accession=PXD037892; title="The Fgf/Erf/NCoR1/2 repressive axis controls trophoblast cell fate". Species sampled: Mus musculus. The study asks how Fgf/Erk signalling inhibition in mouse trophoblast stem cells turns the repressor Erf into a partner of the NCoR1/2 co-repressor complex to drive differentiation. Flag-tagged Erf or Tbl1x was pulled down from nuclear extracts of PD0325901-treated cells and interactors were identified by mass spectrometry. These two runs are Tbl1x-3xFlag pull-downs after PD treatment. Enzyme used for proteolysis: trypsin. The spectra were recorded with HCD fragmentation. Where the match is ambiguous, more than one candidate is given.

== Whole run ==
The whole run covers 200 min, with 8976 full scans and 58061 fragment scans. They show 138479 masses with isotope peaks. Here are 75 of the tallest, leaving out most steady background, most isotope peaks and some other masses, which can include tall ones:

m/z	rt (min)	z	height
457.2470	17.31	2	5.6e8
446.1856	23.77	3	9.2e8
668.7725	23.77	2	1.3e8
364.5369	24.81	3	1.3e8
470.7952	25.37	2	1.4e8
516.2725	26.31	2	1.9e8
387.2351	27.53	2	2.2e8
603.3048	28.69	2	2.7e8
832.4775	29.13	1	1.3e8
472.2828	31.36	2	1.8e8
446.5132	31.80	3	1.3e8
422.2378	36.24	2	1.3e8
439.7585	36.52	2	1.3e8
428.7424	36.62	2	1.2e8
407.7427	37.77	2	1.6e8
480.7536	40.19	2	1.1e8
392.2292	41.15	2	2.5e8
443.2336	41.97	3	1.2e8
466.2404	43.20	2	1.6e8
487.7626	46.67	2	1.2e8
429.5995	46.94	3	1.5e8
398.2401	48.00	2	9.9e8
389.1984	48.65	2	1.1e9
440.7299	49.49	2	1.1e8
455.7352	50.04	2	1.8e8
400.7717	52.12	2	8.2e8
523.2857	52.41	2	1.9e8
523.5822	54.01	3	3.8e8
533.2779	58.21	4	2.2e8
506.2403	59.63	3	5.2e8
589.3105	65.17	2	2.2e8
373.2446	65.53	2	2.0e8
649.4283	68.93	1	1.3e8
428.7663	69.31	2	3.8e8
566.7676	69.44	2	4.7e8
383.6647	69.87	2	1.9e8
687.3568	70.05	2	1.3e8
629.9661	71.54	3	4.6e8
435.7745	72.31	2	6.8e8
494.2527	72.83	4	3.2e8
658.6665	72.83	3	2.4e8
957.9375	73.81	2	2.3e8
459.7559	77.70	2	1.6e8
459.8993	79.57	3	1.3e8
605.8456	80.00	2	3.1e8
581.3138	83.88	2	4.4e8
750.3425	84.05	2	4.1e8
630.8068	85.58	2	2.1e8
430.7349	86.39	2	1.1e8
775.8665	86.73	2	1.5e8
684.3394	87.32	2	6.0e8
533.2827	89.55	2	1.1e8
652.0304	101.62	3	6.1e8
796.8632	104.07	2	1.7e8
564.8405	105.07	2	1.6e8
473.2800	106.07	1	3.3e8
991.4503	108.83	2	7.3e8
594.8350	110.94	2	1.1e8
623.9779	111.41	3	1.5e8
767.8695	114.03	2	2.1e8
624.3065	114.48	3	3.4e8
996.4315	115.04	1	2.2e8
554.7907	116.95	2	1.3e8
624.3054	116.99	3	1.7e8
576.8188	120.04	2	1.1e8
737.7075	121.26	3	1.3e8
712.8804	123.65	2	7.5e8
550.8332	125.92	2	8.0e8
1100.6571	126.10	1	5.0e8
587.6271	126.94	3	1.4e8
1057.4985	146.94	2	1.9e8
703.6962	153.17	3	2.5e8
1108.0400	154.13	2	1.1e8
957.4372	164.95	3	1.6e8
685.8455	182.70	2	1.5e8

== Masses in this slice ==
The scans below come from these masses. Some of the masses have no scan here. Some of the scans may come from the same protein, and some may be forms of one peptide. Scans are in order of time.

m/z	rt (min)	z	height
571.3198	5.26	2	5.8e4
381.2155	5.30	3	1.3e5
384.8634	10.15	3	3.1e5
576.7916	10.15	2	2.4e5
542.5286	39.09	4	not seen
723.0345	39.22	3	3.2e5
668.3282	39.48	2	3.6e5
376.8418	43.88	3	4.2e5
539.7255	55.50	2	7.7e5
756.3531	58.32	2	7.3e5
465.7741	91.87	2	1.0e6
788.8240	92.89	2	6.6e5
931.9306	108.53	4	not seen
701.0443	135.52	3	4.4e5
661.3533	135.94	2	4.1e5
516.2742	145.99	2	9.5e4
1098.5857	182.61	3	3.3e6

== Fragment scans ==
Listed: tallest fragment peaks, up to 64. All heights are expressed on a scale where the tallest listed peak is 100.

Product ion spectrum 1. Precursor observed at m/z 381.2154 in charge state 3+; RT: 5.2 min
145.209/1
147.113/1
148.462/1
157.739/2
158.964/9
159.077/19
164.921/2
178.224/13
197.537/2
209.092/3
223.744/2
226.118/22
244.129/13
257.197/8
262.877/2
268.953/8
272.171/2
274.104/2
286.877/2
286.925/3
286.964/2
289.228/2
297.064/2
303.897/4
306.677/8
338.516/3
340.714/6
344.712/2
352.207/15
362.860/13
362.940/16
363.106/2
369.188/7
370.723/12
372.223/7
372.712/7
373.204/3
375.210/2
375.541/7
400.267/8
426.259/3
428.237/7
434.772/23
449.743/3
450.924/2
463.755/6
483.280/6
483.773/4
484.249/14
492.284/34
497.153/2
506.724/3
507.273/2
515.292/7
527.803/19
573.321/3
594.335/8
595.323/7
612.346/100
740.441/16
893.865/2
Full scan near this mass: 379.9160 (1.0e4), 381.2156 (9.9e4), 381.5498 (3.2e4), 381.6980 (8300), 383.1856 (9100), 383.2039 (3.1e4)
Peptide call: SADKKPDRPK, 99%
Fragment annotation:
145.209/1 (none)
147.113/1 (y1)
148.462/1 (none)
157.739/2 (none)
158.964/9 (none)
159.077/19 (b2)
164.921/2 (none)
178.224/13 (none)
197.537/2 (none)
209.092/3 (none)
223.744/2 (none)
226.118/22 (none)
244.129/13 (internal DK)
257.197/8 (internal KK)
262.877/2 (none)
268.953/8 (none)
272.171/2 (none)
274.104/2 (b3)
286.877/2 (none)
286.925/3 (none)
286.964/2 (none)
289.228/2 (none)
297.064/2 (none)
303.897/4 (none)
306.677/8 (y5(2+))
338.516/3 (none)
340.714/6 (none)
344.712/2 (none)
352.207/15 (y9(3+))
362.860/13 (none)
362.940/16 (none)
363.106/2 (none)
369.188/7 (internal PDR)
370.723/12 (y6(2+))
372.223/7 (internal DKK)
372.712/7 (none)
373.204/3 (none)
375.210/2 (precursor-H2O(3+))
375.541/7 (precursor-NH3(3+))
400.267/8 (y3)
426.259/3 (y7-NH3(2+))
428.237/7 (none)
434.772/23 (y7(2+))
449.743/3 (b8(2+))
450.924/2 (none)
463.755/6 (none)
483.280/6 (y8-H2O(2+))
483.773/4 (y8-NH3(2+))
484.249/14 (none)
492.284/34 (y8(2+))
497.153/2 (none)
506.724/3 (none)
507.273/2 (none)
515.292/7 (y4)
527.803/19 (y9(2+))
573.321/3 (none)
594.335/8 (y5-H2O)
595.323/7 (y5-NH3)
612.346/100 (y5)
740.441/16 (y6)
893.865/2 (none)

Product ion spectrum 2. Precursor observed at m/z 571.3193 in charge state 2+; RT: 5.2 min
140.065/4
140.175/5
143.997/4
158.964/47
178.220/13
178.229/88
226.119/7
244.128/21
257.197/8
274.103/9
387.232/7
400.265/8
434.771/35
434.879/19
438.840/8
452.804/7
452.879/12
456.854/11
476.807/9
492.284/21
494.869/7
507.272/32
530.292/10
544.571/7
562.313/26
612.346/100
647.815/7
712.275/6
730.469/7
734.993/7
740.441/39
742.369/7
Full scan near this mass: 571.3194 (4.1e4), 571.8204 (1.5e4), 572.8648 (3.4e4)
The same neutral mass as scan 1, in a different charge state and at about the same time. Recurring here: scan 1's b3, y3, y5, y6, y7(2+) and y8(2+).
Peptide call: SADKKPDRPK, 99%
Fragment annotation:
140.065/4 (none)
140.175/5 (none)
143.997/4 (none)
158.964/47 (none)
178.220/13 (none)
178.229/88 (none)
226.119/7 (none)
244.128/21 (internal DK)
257.197/8 (internal KK)
274.103/9 (b3)
387.232/7 (none)
400.265/8 (y3)
434.771/35 (y7(2+))
434.879/19 (none)
438.840/8 (none)
452.804/7 (none)
452.879/12 (none)
456.854/11 (none)
476.807/9 (none)
492.284/21 (y8(2+))
494.869/7 (none)
507.272/32 (none)
530.292/10 (b5)
544.571/7 (none)
562.313/26 (precursor-H2O(2+))
612.346/100 (y5)
647.815/7 (none)
712.275/6 (none)
730.469/7 (none)
734.993/7 (none)
740.441/39 (y6)
742.369/7 (b7)

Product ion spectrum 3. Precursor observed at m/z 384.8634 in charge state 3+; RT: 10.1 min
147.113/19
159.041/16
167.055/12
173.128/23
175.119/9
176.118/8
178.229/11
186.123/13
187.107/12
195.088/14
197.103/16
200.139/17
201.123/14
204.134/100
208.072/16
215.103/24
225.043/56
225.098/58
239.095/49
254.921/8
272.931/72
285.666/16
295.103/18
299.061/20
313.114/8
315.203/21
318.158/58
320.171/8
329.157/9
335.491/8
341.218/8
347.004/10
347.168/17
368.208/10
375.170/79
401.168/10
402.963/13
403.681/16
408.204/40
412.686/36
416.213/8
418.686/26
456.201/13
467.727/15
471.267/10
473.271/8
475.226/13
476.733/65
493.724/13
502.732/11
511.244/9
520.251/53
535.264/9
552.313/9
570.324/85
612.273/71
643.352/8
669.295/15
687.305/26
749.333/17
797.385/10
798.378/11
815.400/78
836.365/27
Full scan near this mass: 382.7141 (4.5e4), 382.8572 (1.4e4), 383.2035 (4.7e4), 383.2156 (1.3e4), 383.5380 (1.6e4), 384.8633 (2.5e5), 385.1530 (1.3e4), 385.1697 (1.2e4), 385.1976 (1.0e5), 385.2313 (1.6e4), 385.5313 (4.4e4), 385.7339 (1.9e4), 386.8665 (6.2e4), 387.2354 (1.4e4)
Peptide call: LSHGDRAPDGK, 99%
Fragment annotation:
147.113/19 (y1)
159.041/16 (none)
167.055/12 (none)
173.128/23 (a2)
175.119/9 (none)
176.118/8 (none)
178.229/11 (none)
186.123/13 (y2-H2O)
187.107/12 (y2-NH3)
195.088/14 (none)
197.103/16 (none)
200.139/17 (none)
201.123/14 (b2)
204.134/100 (y2)
208.072/16 (none)
215.103/24 (none)
225.043/56 (none)
225.098/58 (none)
239.095/49 (none)
254.921/8 (none)
272.931/72 (none)
285.666/16 (none)
295.103/18 (none)
299.061/20 (none)
313.114/8 (none)
315.203/21 (none)
318.158/58 (y9(3+))
320.171/8 (b3-H2O)
329.157/9 (internal GDR)
335.491/8 (none)
341.218/8 (none)
347.004/10 (none)
347.168/17 (y10(3+))
368.208/10 (none)
375.170/79 (none)
401.168/10 (none)
402.963/13 (none)
403.681/16 (none)
408.204/40 (y8(2+))
412.686/36 (none)
416.213/8 (y4)
418.686/26 (none)
456.201/13 (none)
467.727/15 (y9-H2O(2+))
471.267/10 (none)
473.271/8 (none)
475.226/13 (b9(2+))
476.733/65 (y9(2+))
493.724/13 (none)
502.732/11 (none)
511.244/9 (y10-H2O(2+))
520.251/53 (y10(2+))
535.264/9 (none)
552.313/9 (none)
570.324/85 (none)
612.273/71 (none)
643.352/8 (y6)
669.295/15 (none)
687.305/26 (none)
749.333/17 (none)
797.385/10 (y8-H2O)
798.378/11 (y8-NH3)
815.400/78 (y8)
836.365/27 (none)

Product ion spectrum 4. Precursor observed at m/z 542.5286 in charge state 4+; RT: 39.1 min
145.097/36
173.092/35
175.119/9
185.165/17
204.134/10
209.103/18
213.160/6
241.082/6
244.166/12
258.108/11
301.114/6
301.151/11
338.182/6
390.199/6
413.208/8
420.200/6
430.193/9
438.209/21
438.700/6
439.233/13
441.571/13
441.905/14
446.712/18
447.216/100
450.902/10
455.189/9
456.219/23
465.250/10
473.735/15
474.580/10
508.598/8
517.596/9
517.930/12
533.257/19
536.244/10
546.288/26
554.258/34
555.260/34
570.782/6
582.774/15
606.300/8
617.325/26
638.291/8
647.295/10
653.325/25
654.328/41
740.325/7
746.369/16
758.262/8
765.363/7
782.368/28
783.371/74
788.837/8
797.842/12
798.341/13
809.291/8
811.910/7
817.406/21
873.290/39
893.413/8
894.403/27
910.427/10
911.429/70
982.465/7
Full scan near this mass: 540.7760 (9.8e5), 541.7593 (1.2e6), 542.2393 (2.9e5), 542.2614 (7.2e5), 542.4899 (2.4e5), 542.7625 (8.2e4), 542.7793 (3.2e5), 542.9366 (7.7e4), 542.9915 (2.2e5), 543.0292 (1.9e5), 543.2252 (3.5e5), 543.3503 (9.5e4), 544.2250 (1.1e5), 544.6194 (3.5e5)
Peptide call: HAASAPPHNKEPLAEAVGGEGK, 99%
Fragment annotation:
145.097/36 (none)
173.092/35 (none)
175.119/9 (none)
185.165/17 (none)
204.134/10 (y2)
209.103/18 (b2)
213.160/6 (none)
241.082/6 (none)
244.166/12 (none)
258.108/11 (none)
301.114/6 (internal GGEG)
301.151/11 (none)
338.182/6 (none)
390.199/6 (y4)
413.208/8 (b12(3+))
420.200/6 (b5-H2O)
430.193/9 (y5-NH3)
438.209/21 (b5)
438.700/6 (none)
439.233/13 (none)
441.571/13 (none)
441.905/14 (none)
446.712/18 (none)
447.216/100 (y5)
450.902/10 (b13(3+))
455.189/9 (none)
456.219/23 (none)
465.250/10 (none)
473.735/15 (none)
474.580/10 (b14(3+))
508.598/8 (none)
517.596/9 (b15(3+))
517.930/12 (b15(3+)+i)
533.257/19 (none)
536.244/10 (none)
546.288/26 (y6)
554.258/34 (none)
555.260/34 (none)
570.782/6 (b11(2+))
582.774/15 (none)
606.300/8 (internal PHNKE)
617.325/26 (y7)
638.291/8 (none)
647.295/10 (none)
653.325/25 (none)
654.328/41 (none)
740.325/7 (none)
746.369/16 (y8)
758.262/8 (none)
765.363/7 (none)
782.368/28 (none)
783.371/74 (none)
788.837/8 (none)
797.842/12 (none)
798.341/13 (none)
809.291/8 (none)
811.910/7 (none)
817.406/21 (y9)
873.290/39 (none)
893.413/8 (none)
894.403/27 (none)
910.427/10 (none)
911.429/70 (none)
982.465/7 (none)
Probable co-eluting peptide: TAQEVDTYR, 2+, precursor 541.76. Ions: b2 = 173.092, y1 = 175.119, b3 = 301.151, y2 = 338.182, y3 = 439.233, y4 = 554.258, y5 = 653.325, y6 = 782.368, y7 = 910.427

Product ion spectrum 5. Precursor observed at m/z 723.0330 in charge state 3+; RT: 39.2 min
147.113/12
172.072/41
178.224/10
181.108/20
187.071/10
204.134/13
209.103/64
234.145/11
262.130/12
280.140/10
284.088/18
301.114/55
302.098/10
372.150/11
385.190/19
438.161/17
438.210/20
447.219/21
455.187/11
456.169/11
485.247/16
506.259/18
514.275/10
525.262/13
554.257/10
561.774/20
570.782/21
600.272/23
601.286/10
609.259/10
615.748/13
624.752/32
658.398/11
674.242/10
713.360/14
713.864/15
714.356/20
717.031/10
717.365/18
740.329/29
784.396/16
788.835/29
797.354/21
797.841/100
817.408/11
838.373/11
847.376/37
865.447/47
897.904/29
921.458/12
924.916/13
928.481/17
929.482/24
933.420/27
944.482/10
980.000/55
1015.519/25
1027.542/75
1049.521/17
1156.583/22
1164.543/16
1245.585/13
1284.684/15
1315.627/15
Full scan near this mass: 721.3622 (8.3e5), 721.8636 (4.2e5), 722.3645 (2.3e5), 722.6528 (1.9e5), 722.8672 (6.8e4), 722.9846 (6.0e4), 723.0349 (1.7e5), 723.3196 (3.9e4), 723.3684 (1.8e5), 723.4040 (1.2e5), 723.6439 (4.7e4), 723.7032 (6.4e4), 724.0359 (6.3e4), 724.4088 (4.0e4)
The same neutral mass as scan 4, in a different charge state and at about the same time. Shared peaks include that scan's b2, b5, b11(2+), y2, y5 and y9.
Peptide call: HAASAPPHNKEPLAEAVGGEGK, 99%
Fragment annotation:
147.113/12 (y1)
172.072/41 (none)
178.224/10 (none)
181.108/20 (a2)
187.071/10 (none)
204.134/13 (y2)
209.103/64 (b2)
234.145/11 (none)
262.130/12 (b3-H2O)
280.140/10 (b3)
284.088/18 (none)
301.114/55 (internal GGEG)
302.098/10 (none)
372.150/11 (none)
385.190/19 (b8(2+))
438.161/17 (none)
438.210/20 (b5)
447.219/21 (y5)
455.187/11 (none)
456.169/11 (none)
485.247/16 (none)
506.259/18 (b10(2+))
514.275/10 (y11(2+))
525.262/13 (none)
554.257/10 (none)
561.774/20 (b11-H2O(2+))
570.782/21 (b11(2+))
600.272/23 (none)
601.286/10 (none)
609.259/10 (none)
615.748/13 (none)
624.752/32 (none)
658.398/11 (none)
674.242/10 (none)
713.360/14 (none)
713.864/15 (none)
714.356/20 (none)
717.031/10 (precursor-H2O(3+))
717.365/18 (precursor-NH3(3+))
740.329/29 (none)
784.396/16 (none)
788.835/29 (none)
797.354/21 (none)
797.841/100 (none)
817.408/11 (y9)
838.373/11 (none)
847.376/37 (none)
865.447/47 (y17(2+))
897.904/29 (none)
921.458/12 (none)
924.916/13 (none)
928.481/17 (none)
929.482/24 (none)
933.420/27 (none)
944.482/10 (y19(2+))
980.000/55 (y20(2+))
1015.519/25 (y21(2+))
1027.542/75 (y11)
1049.521/17 (none)
1156.583/22 (y12)
1164.543/16 (none)
1245.585/13 (none)
1284.684/15 (y13)
1315.627/15 (none)

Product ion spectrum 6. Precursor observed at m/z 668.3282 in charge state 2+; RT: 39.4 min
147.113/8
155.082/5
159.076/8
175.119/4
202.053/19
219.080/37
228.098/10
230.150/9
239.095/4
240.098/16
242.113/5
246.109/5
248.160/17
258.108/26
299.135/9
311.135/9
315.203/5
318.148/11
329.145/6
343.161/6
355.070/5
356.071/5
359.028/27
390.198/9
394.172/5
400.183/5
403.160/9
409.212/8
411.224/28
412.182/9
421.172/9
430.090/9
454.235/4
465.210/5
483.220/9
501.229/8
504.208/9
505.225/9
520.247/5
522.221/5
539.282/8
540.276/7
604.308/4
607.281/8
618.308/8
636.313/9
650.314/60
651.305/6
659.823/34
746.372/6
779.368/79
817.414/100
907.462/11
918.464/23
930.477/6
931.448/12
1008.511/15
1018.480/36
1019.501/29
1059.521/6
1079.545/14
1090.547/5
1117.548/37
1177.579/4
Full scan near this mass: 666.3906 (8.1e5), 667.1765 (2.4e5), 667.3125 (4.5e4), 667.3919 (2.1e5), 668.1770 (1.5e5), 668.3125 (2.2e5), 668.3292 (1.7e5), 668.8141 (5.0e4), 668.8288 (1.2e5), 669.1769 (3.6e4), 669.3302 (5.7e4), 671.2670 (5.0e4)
Peptide call: SASATTPLSGNSSR, 99%
Fragment annotation:
147.113/8 (none)
155.082/5 (none)
159.076/8 (b2)
175.119/4 (y1)
202.053/19 (none)
219.080/37 (none)
228.098/10 (b3-H2O)
230.150/9 (none)
239.095/4 (none)
240.098/16 (none)
242.113/5 (none)
246.109/5 (b3)
248.160/17 (none)
258.108/26 (none)
299.135/9 (b4-H2O)
311.135/9 (none)
315.203/5 (none)
318.148/11 (none)
329.145/6 (none)
343.161/6 (none)
355.070/5 (none)
356.071/5 (none)
359.028/27 (none)
390.198/9 (none)
394.172/5 (none)
400.183/5 (b5-H2O)
403.160/9 (none)
409.212/8 (y8(2+))
411.224/28 (none)
412.182/9 (none)
421.172/9 (none)
430.090/9 (none)
454.235/4 (none)
465.210/5 (none)
483.220/9 (none)
501.229/8 (b6-H2O)
504.208/9 (none)
505.225/9 (none)
520.247/5 (y5)
522.221/5 (none)
539.282/8 (none)
540.276/7 (none)
604.308/4 (none)
607.281/8 (y6)
618.308/8 (none)
636.313/9 (none)
650.314/60 (none)
651.305/6 (none)
659.823/34 (none)
746.372/6 (none)
779.368/79 (none)
817.414/100 (y8)
907.462/11 (none)
918.464/23 (y9)
930.477/6 (none)
931.448/12 (none)
1008.511/15 (none)
1018.480/36 (none)
1019.501/29 (none)
1059.521/6 (none)
1079.545/14 (none)
1090.547/5 (y11)
1117.548/37 (none)
1177.579/4 (y12)

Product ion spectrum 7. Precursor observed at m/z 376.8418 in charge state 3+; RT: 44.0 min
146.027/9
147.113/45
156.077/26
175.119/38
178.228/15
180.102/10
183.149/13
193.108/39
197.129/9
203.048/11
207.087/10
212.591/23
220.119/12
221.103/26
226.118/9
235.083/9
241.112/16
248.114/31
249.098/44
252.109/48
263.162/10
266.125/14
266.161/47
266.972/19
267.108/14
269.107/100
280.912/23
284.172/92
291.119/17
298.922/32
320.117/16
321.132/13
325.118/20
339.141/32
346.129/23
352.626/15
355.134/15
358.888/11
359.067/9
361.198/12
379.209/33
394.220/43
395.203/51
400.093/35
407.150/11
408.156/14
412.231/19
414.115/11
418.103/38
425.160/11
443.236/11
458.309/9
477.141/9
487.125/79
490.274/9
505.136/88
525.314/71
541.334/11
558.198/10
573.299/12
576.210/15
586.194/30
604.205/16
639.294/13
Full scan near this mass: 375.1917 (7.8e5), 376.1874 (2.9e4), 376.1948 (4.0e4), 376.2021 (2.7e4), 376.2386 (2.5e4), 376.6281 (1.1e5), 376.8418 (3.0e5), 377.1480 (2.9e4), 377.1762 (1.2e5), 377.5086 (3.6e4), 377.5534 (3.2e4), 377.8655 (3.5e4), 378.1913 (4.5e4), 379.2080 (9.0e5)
Peptide call: HMC[Methylthio]SVLQHK, 99%
Fragment annotation:
146.027/9 (none)
147.113/45 (y1)
156.077/26 (none)
175.119/38 (none)
178.228/15 (none)
180.102/10 (none)
183.149/13 (none)
193.108/39 (none)
197.129/9 (none)
203.048/11 (none)
207.087/10 (none)
212.591/23 (none)
220.119/12 (none)
221.103/26 (none)
226.118/9 (none)
235.083/9 (none)
241.112/16 (a2)
248.114/31 (none)
249.098/44 (none)
252.109/48 (none)
263.162/10 (y4(2+))
266.125/14 (internal QH)
266.161/47 (y2-H2O)
266.972/19 (none)
267.108/14 (none)
269.107/100 (b2)
280.912/23 (none)
284.172/92 (y2)
291.119/17 (none)
298.922/32 (none)
320.117/16 (none)
321.132/13 (none)
325.118/20 (none)
339.141/32 (none)
346.129/23 (none)
352.626/15 (none)
355.134/15 (none)
358.888/11 (none)
359.067/9 (none)
361.198/12 (none)
379.209/33 (internal LQH)
394.220/43 (y3-H2O)
395.203/51 (y3-NH3)
400.093/35 (b3-H2O)
407.150/11 (none)
408.156/14 (none)
412.231/19 (y3)
414.115/11 (none)
418.103/38 (b3)
425.160/11 (none)
443.236/11 (none)
458.309/9 (none)
477.141/9 (a4)
487.125/79 (b4-H2O)
490.274/9 (none)
505.136/88 (b4)
525.314/71 (y4)
541.334/11 (none)
558.198/10 (none)
573.299/12 (none)
576.210/15 (a5)
586.194/30 (b5-H2O)
604.205/16 (b5)
639.294/13 (none)

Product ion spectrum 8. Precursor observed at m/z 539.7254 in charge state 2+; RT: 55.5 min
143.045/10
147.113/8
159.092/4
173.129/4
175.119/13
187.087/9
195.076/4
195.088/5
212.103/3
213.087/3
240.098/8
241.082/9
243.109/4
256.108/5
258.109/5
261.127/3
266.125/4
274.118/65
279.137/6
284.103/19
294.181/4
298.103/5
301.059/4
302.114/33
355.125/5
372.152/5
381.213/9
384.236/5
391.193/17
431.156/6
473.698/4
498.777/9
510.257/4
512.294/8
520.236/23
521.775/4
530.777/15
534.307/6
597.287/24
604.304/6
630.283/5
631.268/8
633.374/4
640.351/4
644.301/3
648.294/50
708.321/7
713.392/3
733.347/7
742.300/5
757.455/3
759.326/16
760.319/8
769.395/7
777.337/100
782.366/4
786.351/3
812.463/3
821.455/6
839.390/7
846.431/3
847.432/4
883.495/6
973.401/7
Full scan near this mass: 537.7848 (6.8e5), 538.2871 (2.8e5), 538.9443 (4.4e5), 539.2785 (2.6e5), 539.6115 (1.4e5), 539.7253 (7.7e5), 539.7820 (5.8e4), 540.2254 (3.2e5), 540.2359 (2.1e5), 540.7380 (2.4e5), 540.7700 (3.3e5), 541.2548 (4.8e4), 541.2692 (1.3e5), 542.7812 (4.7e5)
Peptide call: DWEQESER, 99%
Fragment annotation:
143.045/10 (none)
147.113/8 (none)
159.092/4 (imm W)
173.129/4 (none)
175.119/13 (y1)
187.087/9 (none)
195.076/4 (none)
195.088/5 (none)
212.103/3 (none)
213.087/3 (none)
240.098/8 (internal EQ-H2O)
241.082/9 (none)
243.109/4 (none)
256.108/5 (none)
258.109/5 (internal EQ)
261.127/3 (none)
266.125/4 (none)
274.118/65 (a2)
279.137/6 (none)
284.103/19 (b2-H2O)
294.181/4 (none)
298.103/5 (none)
301.059/4 (none)
302.114/33 (b2)
355.125/5 (none)
372.152/5 (none)
381.213/9 (none)
384.236/5 (none)
391.193/17 (y3)
431.156/6 (b3)
473.698/4 (y7-NH3(2+))
498.777/9 (none)
510.257/4 (none)
512.294/8 (none)
520.236/23 (y4)
521.775/4 (none)
530.777/15 (none)
534.307/6 (none)
597.287/24 (none)
604.304/6 (none)
630.283/5 (y5-H2O)
631.268/8 (y5-NH3)
633.374/4 (none)
640.351/4 (none)
644.301/3 (none)
648.294/50 (y5)
708.321/7 (none)
713.392/3 (none)
733.347/7 (none)
742.300/5 (none)
757.455/3 (none)
759.326/16 (y6-H2O)
760.319/8 (none)
769.395/7 (none)
777.337/100 (y6)
782.366/4 (none)
786.351/3 (none)
812.463/3 (none)
821.455/6 (none)
839.390/7 (none)
846.431/3 (none)
847.432/4 (none)
883.495/6 (none)
973.401/7 (none)
Probable co-eluting peptide: RNLQQELESQNQK, 3+, precursor 538.94. Ions: y1 = 147.113, b3 = 384.236, b4 = 512.294, y5 = 604.304, b5 = 640.351, y6 = 733.347, b6 = 769.395, y7 = 846.431

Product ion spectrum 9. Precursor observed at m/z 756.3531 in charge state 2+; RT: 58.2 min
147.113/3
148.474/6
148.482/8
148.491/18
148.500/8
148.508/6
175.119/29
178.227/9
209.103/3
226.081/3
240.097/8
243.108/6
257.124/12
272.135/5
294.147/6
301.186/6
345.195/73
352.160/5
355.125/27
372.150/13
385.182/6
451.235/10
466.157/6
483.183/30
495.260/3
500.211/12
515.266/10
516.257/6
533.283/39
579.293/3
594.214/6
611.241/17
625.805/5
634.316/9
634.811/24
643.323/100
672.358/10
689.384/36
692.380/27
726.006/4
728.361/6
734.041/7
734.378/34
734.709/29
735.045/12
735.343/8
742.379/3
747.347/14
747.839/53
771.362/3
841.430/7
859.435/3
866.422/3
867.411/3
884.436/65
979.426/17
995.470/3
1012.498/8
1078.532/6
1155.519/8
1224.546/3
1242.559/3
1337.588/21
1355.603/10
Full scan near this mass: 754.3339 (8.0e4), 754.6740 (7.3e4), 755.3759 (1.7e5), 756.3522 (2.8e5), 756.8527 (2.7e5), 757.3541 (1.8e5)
Peptide call: [Gln->pyro-Glu]-QDQQQPDRPFNR, 99%
Fragment annotation:
147.113/3 (none)
148.474/6 (none)
148.482/8 (none)
148.491/18 (none)
148.500/8 (none)
148.508/6 (none)
175.119/29 (y1)
178.227/9 (none)
209.103/3 (none)
226.081/3 (none)
240.097/8 (none)
243.108/6 (none)
257.124/12 (internal QQ)
272.135/5 (y2-NH3)
294.147/6 (none)
301.186/6 (none)
345.195/73 (none)
352.160/5 (none)
355.125/27 (b3)
372.150/13 (internal DQQ)
385.182/6 (internal QQQ)
451.235/10 (y7(2+))
466.157/6 (b4-NH3)
483.183/30 (b4)
495.260/3 (none)
500.211/12 (internal DQQQ)
515.266/10 (y8(2+))
516.257/6 (y4-NH3)
533.283/39 (y4)
579.293/3 (y9(2+))
594.214/6 (b5-NH3)
611.241/17 (b5)
625.805/5 (none)
634.316/9 (y10-H2O(2+))
634.811/24 (y10-NH3(2+))
643.323/100 (y10(2+))
672.358/10 (y5-NH3)
689.384/36 (y5)
692.380/27 (none)
726.006/4 (none)
728.361/6 (none)
734.041/7 (none)
734.378/34 (none)
734.709/29 (none)
735.045/12 (none)
735.343/8 (none)
742.379/3 (none)
747.347/14 (precursor-H2O(2+))
747.839/53 (precursor-NH3(2+))
771.362/3 (none)
841.430/7 (none)
859.435/3 (none)
866.422/3 (none)
867.411/3 (none)
884.436/65 (y7-NH3)
979.426/17 (b8)
995.470/3 (none)
1012.498/8 (y8-NH3)
1078.532/6 (none)
1155.519/8 (none)
1224.546/3 (none)
1242.559/3 (none)
1337.588/21 (b11)
1355.603/10 (none)

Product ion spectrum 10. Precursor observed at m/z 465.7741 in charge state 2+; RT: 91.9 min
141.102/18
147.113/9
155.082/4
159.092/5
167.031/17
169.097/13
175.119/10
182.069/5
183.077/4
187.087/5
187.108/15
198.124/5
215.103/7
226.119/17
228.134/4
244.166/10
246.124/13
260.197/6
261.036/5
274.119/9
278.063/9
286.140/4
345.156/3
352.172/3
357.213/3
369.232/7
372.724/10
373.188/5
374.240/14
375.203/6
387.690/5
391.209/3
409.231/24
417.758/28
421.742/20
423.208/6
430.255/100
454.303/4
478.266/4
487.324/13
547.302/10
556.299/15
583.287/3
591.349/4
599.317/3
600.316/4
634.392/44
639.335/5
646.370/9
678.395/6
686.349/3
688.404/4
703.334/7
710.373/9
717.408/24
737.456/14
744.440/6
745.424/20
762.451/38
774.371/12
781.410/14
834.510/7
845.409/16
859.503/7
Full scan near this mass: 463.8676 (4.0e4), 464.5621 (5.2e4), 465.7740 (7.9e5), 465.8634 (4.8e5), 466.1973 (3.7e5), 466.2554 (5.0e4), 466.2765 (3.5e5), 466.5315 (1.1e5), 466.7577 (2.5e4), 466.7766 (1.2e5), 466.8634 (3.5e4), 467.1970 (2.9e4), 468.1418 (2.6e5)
Peptide call: APQFINLK, 99%
Fragment annotation:
141.102/18 (a2)
147.113/9 (y1)
155.082/4 (none)
159.092/5 (none)
167.031/17 (none)
169.097/13 (b2)
175.119/10 (none)
182.069/5 (none)
183.077/4 (none)
187.087/5 (none)
187.108/15 (none)
198.124/5 (internal PQ-CO)
215.103/7 (none)
226.119/17 (internal PQ)
228.134/4 (internal IN)
244.166/10 (y4(2+))
246.124/13 (none)
260.197/6 (y2)
261.036/5 (none)
274.119/9 (none)
278.063/9 (none)
286.140/4 (none)
345.156/3 (none)
352.172/3 (none)
357.213/3 (y3-NH3)
369.232/7 (none)
372.724/10 (none)
373.188/5 (internal PQF)
374.240/14 (y3)
375.203/6 (internal FIN)
387.690/5 (none)
391.209/3 (none)
409.231/24 (none)
417.758/28 (none)
421.742/20 (y7-NH3(2+))
423.208/6 (none)
430.255/100 (y7(2+))
454.303/4 (none)
478.266/4 (none)
487.324/13 (y4)
547.302/10 (none)
556.299/15 (none)
583.287/3 (none)
591.349/4 (none)
599.317/3 (none)
600.316/4 (internal PQFIN)
634.392/44 (y5)
639.335/5 (none)
646.370/9 (none)
678.395/6 (none)
686.349/3 (none)
688.404/4 (none)
703.334/7 (none)
710.373/9 (none)
717.408/24 (none)
737.456/14 (none)
744.440/6 (none)
745.424/20 (y6-NH3)
762.451/38 (y6)
774.371/12 (none)
781.410/14 (none)
834.510/7 (none)
845.409/16 (none)
859.503/7 (y7)
Probable co-eluting peptide: C[Methylthio]QSWAAM[Oxidation]FPHR, 3+, precursor 465.86. Ions: y1 = 175.119, b2 = 278.063, y3 = 409.231, y4 = 556.299, y5 = 703.334, y6 = 774.371, y7 = 845.409

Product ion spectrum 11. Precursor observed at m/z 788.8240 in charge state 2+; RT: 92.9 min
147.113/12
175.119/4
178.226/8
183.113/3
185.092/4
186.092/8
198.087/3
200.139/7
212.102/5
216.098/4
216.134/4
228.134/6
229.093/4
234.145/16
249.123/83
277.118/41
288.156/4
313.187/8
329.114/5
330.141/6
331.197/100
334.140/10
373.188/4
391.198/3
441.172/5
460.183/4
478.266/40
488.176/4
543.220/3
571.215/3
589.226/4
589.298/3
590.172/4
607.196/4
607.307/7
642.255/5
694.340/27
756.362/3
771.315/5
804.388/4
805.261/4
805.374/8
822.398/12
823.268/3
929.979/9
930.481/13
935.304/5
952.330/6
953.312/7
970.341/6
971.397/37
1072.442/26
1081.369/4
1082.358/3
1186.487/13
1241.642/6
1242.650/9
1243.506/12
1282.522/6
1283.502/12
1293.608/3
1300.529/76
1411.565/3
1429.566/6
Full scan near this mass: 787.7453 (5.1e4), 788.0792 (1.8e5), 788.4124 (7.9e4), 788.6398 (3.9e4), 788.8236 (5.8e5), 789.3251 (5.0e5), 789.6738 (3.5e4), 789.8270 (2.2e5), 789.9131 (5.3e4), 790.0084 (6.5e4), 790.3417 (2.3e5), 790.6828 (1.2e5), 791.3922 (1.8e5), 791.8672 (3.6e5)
Peptide call: FEGGNTC[Methylthio]QSEFPSK, 99%
Fragment annotation:
147.113/12 (y1)
175.119/4 (none)
178.226/8 (none)
183.113/3 (none)
185.092/4 (internal PS)
186.092/8 (none)
198.087/3 (internal NT-H2O)
200.139/7 (none)
212.102/5 (none)
216.098/4 (internal NT)
216.134/4 (y2-H2O)
228.134/6 (none)
229.093/4 (internal GGN)
234.145/16 (y2)
249.123/83 (a2)
277.118/41 (b2)
288.156/4 (none)
313.187/8 (y3-H2O)
329.114/5 (none)
330.141/6 (internal GGNT)
331.197/100 (y3)
334.140/10 (b3)
373.188/4 (none)
391.198/3 (none)
441.172/5 (none)
460.183/4 (none)
478.266/40 (y4)
488.176/4 (b5-NH3)
543.220/3 (none)
571.215/3 (none)
589.226/4 (b6-NH3)
589.298/3 (y5-H2O)
590.172/4 (none)
607.196/4 (none)
607.307/7 (y5)
642.255/5 (y12-NH3(2+))
694.340/27 (y6)
756.362/3 (none)
771.315/5 (none)
804.388/4 (y7-H2O)
805.261/4 (none)
805.374/8 (y7-NH3)
822.398/12 (y7)
823.268/3 (none)
929.979/9 (none)
930.481/13 (none)
935.304/5 (none)
952.330/6 (b9-H2O)
953.312/7 (b9-NH3)
970.341/6 (b9)
971.397/37 (y8)
1072.442/26 (y9)
1081.369/4 (b10-H2O)
1082.358/3 (b10-NH3)
1186.487/13 (y10)
1241.642/6 (none)
1242.650/9 (none)
1243.506/12 (y11)
1282.522/6 (y12-H2O)
1283.502/12 (y12-NH3)
1293.608/3 (none)
1300.529/76 (y12)
1411.565/3 (y13-H2O)
1429.566/6 (y13)

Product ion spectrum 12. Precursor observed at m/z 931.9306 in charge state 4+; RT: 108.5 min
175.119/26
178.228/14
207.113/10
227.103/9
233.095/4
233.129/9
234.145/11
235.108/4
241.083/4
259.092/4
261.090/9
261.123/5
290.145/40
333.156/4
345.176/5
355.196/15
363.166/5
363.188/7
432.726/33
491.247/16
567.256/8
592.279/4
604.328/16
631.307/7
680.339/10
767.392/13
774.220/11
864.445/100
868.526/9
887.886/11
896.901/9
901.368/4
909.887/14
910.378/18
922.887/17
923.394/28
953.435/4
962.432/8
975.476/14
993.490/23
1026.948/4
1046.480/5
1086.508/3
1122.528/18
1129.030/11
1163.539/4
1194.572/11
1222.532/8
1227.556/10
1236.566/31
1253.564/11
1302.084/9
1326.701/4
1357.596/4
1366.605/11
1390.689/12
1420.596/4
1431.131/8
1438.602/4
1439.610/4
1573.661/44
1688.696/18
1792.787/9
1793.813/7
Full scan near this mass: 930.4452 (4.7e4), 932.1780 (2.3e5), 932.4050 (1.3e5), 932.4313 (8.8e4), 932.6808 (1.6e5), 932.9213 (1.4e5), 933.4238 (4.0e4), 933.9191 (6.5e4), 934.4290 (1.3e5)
Peptide call: YAQGFLPEKPPQQDHTTTTDSEMEEPYLQESK, 90%
Fragment annotation:
175.119/26 (none)
178.228/14 (none)
207.113/10 (a2)
227.103/9 (internal PE)
233.095/4 (internal EM-CO)
233.129/9 (internal PY-CO)
234.145/11 (y2)
235.108/4 (b2)
241.083/4 (internal EE-H2O)
259.092/4 (internal EE)
261.090/9 (internal EM)
261.123/5 (internal PY)
290.145/40 (none)
333.156/4 (internal QGF)
345.176/5 (y3-H2O)
355.196/15 (internal PEK)
363.166/5 (b3)
363.188/7 (y3)
432.726/33 (y7(2+))
491.247/16 (y4)
567.256/8 (b5)
592.279/4 (none)
604.328/16 (y5)
631.307/7 (internal PYLQE)
680.339/10 (b6)
767.392/13 (y6)
774.220/11 (none)
864.445/100 (y7)
868.526/9 (none)
887.886/11 (none)
896.901/9 (none)
901.368/4 (none)
909.887/14 (none)
910.378/18 (none)
922.887/17 (none)
923.394/28 (none)
953.435/4 (none)
962.432/8 (none)
975.476/14 (y8-H2O)
993.490/23 (y8)
1026.948/4 (none)
1046.480/5 (none)
1086.508/3 (none)
1122.528/18 (y9)
1129.030/11 (none)
1163.539/4 (b21-NH3(2+))
1194.572/11 (none)
1222.532/8 (none)
1227.556/10 (b22-H2O(2+))
1236.566/31 (b22(2+))
1253.564/11 (y10)
1302.084/9 (b23(2+))
1326.701/4 (none)
1357.596/4 (b24-H2O(2+))
1366.605/11 (b24(2+))
1390.689/12 (none)
1420.596/4 (none)
1431.131/8 (b25(2+))
1438.602/4 (none)
1439.610/4 (none)
1573.661/44 (none)
1688.696/18 (none)
1792.787/9 (none)
1793.813/7 (none)

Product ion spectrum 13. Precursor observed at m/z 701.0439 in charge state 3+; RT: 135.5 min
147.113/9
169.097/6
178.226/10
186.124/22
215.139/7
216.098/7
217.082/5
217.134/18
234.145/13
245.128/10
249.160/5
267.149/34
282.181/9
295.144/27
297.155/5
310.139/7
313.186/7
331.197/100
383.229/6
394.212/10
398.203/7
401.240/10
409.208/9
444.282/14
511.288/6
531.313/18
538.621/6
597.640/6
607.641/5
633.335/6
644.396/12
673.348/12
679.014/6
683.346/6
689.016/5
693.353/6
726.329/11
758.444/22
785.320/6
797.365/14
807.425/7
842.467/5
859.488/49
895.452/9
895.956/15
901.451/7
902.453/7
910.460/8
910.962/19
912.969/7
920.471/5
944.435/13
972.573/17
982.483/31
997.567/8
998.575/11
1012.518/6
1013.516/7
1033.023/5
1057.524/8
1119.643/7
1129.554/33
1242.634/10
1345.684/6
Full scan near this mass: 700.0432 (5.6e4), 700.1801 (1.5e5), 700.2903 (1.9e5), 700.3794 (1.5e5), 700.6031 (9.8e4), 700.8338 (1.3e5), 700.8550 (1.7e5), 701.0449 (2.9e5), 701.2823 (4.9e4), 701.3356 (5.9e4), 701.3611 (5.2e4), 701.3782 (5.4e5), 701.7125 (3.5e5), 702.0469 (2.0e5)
Peptide call: GKPPDVSTEAFLTNLSIPSK, 99%
Fragment annotation:
147.113/9 (y1)
169.097/6 (b2-NH3)
178.226/10 (none)
186.124/22 (b2)
215.139/7 (internal LT)
216.098/7 (internal TN)
217.082/5 (none)
217.134/18 (none)
234.145/13 (y2)
245.128/10 (none)
249.160/5 (none)
267.149/34 (none)
282.181/9 (none)
295.144/27 (none)
297.155/5 (none)
310.139/7 (internal PPD)
313.186/7 (y3-H2O)
331.197/100 (y3)
383.229/6 (none)
394.212/10 (none)
398.203/7 (none)
401.240/10 (none)
409.208/9 (internal PPDV)
444.282/14 (y4)
511.288/6 (none)
531.313/18 (y5)
538.621/6 (none)
597.640/6 (none)
607.641/5 (none)
633.335/6 (none)
644.396/12 (y6)
673.348/12 (none)
679.014/6 (none)
683.346/6 (none)
689.016/5 (none)
693.353/6 (none)
726.329/11 (none)
758.444/22 (y7)
785.320/6 (none)
797.365/14 (none)
807.425/7 (none)
842.467/5 (y8-NH3)
859.488/49 (y8)
895.452/9 (none)
895.956/15 (none)
901.451/7 (none)
902.453/7 (none)
910.460/8 (none)
910.962/19 (none)
912.969/7 (none)
920.471/5 (none)
944.435/13 (none)
972.573/17 (y9)
982.483/31 (b10)
997.567/8 (none)
998.575/11 (none)
1012.518/6 (none)
1013.516/7 (none)
1033.023/5 (none)
1057.524/8 (none)
1119.643/7 (y10)
1129.554/33 (b11)
1242.634/10 (b12)
1345.684/6 (none)

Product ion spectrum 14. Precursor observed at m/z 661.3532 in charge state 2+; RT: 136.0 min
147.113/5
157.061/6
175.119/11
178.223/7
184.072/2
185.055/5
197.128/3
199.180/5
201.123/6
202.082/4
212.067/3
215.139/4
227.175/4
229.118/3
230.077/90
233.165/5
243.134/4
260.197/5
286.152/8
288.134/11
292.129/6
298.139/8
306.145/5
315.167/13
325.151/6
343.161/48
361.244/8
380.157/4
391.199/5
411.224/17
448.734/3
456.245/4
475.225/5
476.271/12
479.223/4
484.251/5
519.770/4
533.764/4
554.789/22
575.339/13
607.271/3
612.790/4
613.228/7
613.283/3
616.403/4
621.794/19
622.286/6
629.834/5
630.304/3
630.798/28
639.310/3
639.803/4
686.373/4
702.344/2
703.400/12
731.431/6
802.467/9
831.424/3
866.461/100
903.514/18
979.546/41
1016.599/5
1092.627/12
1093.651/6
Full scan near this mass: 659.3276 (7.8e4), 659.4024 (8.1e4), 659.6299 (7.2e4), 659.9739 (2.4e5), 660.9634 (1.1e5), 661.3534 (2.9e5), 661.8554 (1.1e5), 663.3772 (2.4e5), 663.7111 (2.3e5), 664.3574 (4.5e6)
Peptide call: N[Deamidated]NLIYQVDTLK, 55%; else NN[Deamidated]LIYQVDTLK, 45%
The site of the modification is ambiguous.
Fragment annotation under the best match:
147.113/5 (y1)
157.061/6 (none)
175.119/11 (none)
178.223/7 (none)
184.072/2 (none)
185.055/5 (none)
197.128/3 (internal TL-H2O)
199.180/5 (internal LI-CO)
201.123/6 (none)
202.082/4 (a2)
212.067/3 (b2-H2O)
215.139/4 (internal TL)
227.175/4 (internal LI)
229.118/3 (none)
230.077/90 (b2)
233.165/5 (none)
243.134/4 (none)
260.197/5 (y2)
286.152/8 (none)
288.134/11 (none)
292.129/6 (internal YQ)
298.139/8 (none)
306.145/5 (none)
315.167/13 (a3)
325.151/6 (b3-H2O)
343.161/48 (b3)
361.244/8 (y3)
380.157/4 (none)
391.199/5 (internal YQV)
411.224/17 (none)
448.734/3 (none)
456.245/4 (b4)
475.225/5 (none)
476.271/12 (y4)
479.223/4 (none)
484.251/5 (none)
519.770/4 (none)
533.764/4 (none)
554.789/22 (none)
575.339/13 (y5)
607.271/3 (none)
612.790/4 (none)
613.228/7 (none)
613.283/3 (none)
616.403/4 (none)
621.794/19 (none)
622.286/6 (none)
629.834/5 (none)
630.304/3 (none)
630.798/28 (none)
639.310/3 (none)
639.803/4 (none)
686.373/4 (y6-NH3)
702.344/2 (none)
703.400/12 (y6)
731.431/6 (none)
802.467/9 (none)
831.424/3 (none)
866.461/100 (y7)
903.514/18 (none)
979.546/41 (y8)
1016.599/5 (none)
1092.627/12 (y9)
1093.651/6 (none)

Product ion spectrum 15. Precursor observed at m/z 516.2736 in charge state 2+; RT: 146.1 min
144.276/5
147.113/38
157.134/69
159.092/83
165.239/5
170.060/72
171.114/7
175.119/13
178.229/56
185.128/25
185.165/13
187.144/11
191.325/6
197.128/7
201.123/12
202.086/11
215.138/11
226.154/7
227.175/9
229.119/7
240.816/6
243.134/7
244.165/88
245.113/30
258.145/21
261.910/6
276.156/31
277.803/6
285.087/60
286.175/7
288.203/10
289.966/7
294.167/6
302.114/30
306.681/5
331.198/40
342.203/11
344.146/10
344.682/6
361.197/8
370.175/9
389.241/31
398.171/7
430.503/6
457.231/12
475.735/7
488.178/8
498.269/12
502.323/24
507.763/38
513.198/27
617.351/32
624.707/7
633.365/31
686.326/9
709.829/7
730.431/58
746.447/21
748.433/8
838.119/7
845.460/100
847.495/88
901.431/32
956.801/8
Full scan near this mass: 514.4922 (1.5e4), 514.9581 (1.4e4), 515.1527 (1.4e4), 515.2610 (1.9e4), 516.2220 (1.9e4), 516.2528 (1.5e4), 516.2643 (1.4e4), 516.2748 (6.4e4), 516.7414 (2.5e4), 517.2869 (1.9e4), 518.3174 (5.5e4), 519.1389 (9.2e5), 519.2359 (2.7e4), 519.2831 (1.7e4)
Peptide call: WDLDILEK, 99%
Fragment annotation:
144.276/5 (none)
147.113/38 (y1)
157.134/69 (none)
159.092/83 (imm W)
165.239/5 (none)
170.060/72 (none)
171.114/7 (none)
175.119/13 (none)
178.229/56 (none)
185.128/25 (none)
185.165/13 (none)
187.144/11 (none)
191.325/6 (none)
197.128/7 (none)
201.123/12 (none)
202.086/11 (none)
215.138/11 (none)
226.154/7 (none)
227.175/9 (none)
229.119/7 (none)
240.816/6 (none)
243.134/7 (none)
244.165/88 (none)
245.113/30 (none)
258.145/21 (y2-H2O)
261.910/6 (none)
276.156/31 (y2)
277.803/6 (none)
285.087/60 (none)
286.175/7 (none)
288.203/10 (none)
289.966/7 (none)
294.167/6 (none)
302.114/30 (b2)
306.681/5 (none)
331.198/40 (none)
342.203/11 (internal LDI)
344.146/10 (internal DLD)
344.682/6 (none)
361.197/8 (none)
370.175/9 (none)
389.241/31 (y3)
398.171/7 (none)
430.503/6 (none)
457.231/12 (internal DLDI)
475.735/7 (none)
488.178/8 (none)
498.269/12 (none)
502.323/24 (y4)
507.763/38 (precursor-NH3(2+))
513.198/27 (none)
617.351/32 (y5)
624.707/7 (none)
633.365/31 (none)
686.326/9 (none)
709.829/7 (none)
730.431/58 (y6)
746.447/21 (none)
748.433/8 (none)
838.119/7 (none)
845.460/100 (y7)
847.495/88 (none)
901.431/32 (none)
956.801/8 (none)

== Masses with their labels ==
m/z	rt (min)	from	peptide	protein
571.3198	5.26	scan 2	SADKKPDRPK	Phf3
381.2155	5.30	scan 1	SADKKPDRPK	Phf3
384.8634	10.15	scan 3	LSHGDRAPDGK	Phf3
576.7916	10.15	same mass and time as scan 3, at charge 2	LSHGDRAPDGK	Phf3
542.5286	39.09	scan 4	HAASAPPHNKEPLAEAVGGEGK	Phf3
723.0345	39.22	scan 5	HAASAPPHNKEPLAEAVGGEGK	Phf3
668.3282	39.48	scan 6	SASATTPLSGNSSR	a variant or close relative of Lrrfip2
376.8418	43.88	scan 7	HMC[Methylthio]SVLQHK	Lrrfip2
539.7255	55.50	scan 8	DWEQESER	Phf3
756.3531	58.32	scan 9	[Gln->pyro-Glu]-QDQQQPDRPFNR	Phf3
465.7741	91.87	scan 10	APQFINLK	Phf3
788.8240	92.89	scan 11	FEGGNTC[Methylthio]QSEFPSK	Phf3
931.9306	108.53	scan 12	YAQGFLPEKPPQQDHTTTTDSEMEEPYLQESK	Phc2
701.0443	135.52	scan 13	GKPPDVSTEAFLTNLSIPSK	Phf3
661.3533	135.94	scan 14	N[Deamidated]NLIYQVDTLK (site uncertain)	Lrrfip2
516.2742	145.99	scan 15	WDLDILEK	Ints8
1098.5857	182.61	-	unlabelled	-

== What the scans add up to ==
- Scans 1, 2, 3, 4, 5, 8, 9, 10, 11 and 13: 8 peptides of PHD finger protein 3 (Phf3, B2RQG2). These scans cover residues 1540-1559, 1627-1634, 1663-1684, 1749-1762, 1888-1899, 1922-1929, 1960-1970 and 1977-1986 of its 2025 residues.
- Scans 6, 7 and 14: 3 peptides of Leucine-rich repeat flightless-interacting protein 2 (Lrrfip2, Q91WK0) or of its close relatives.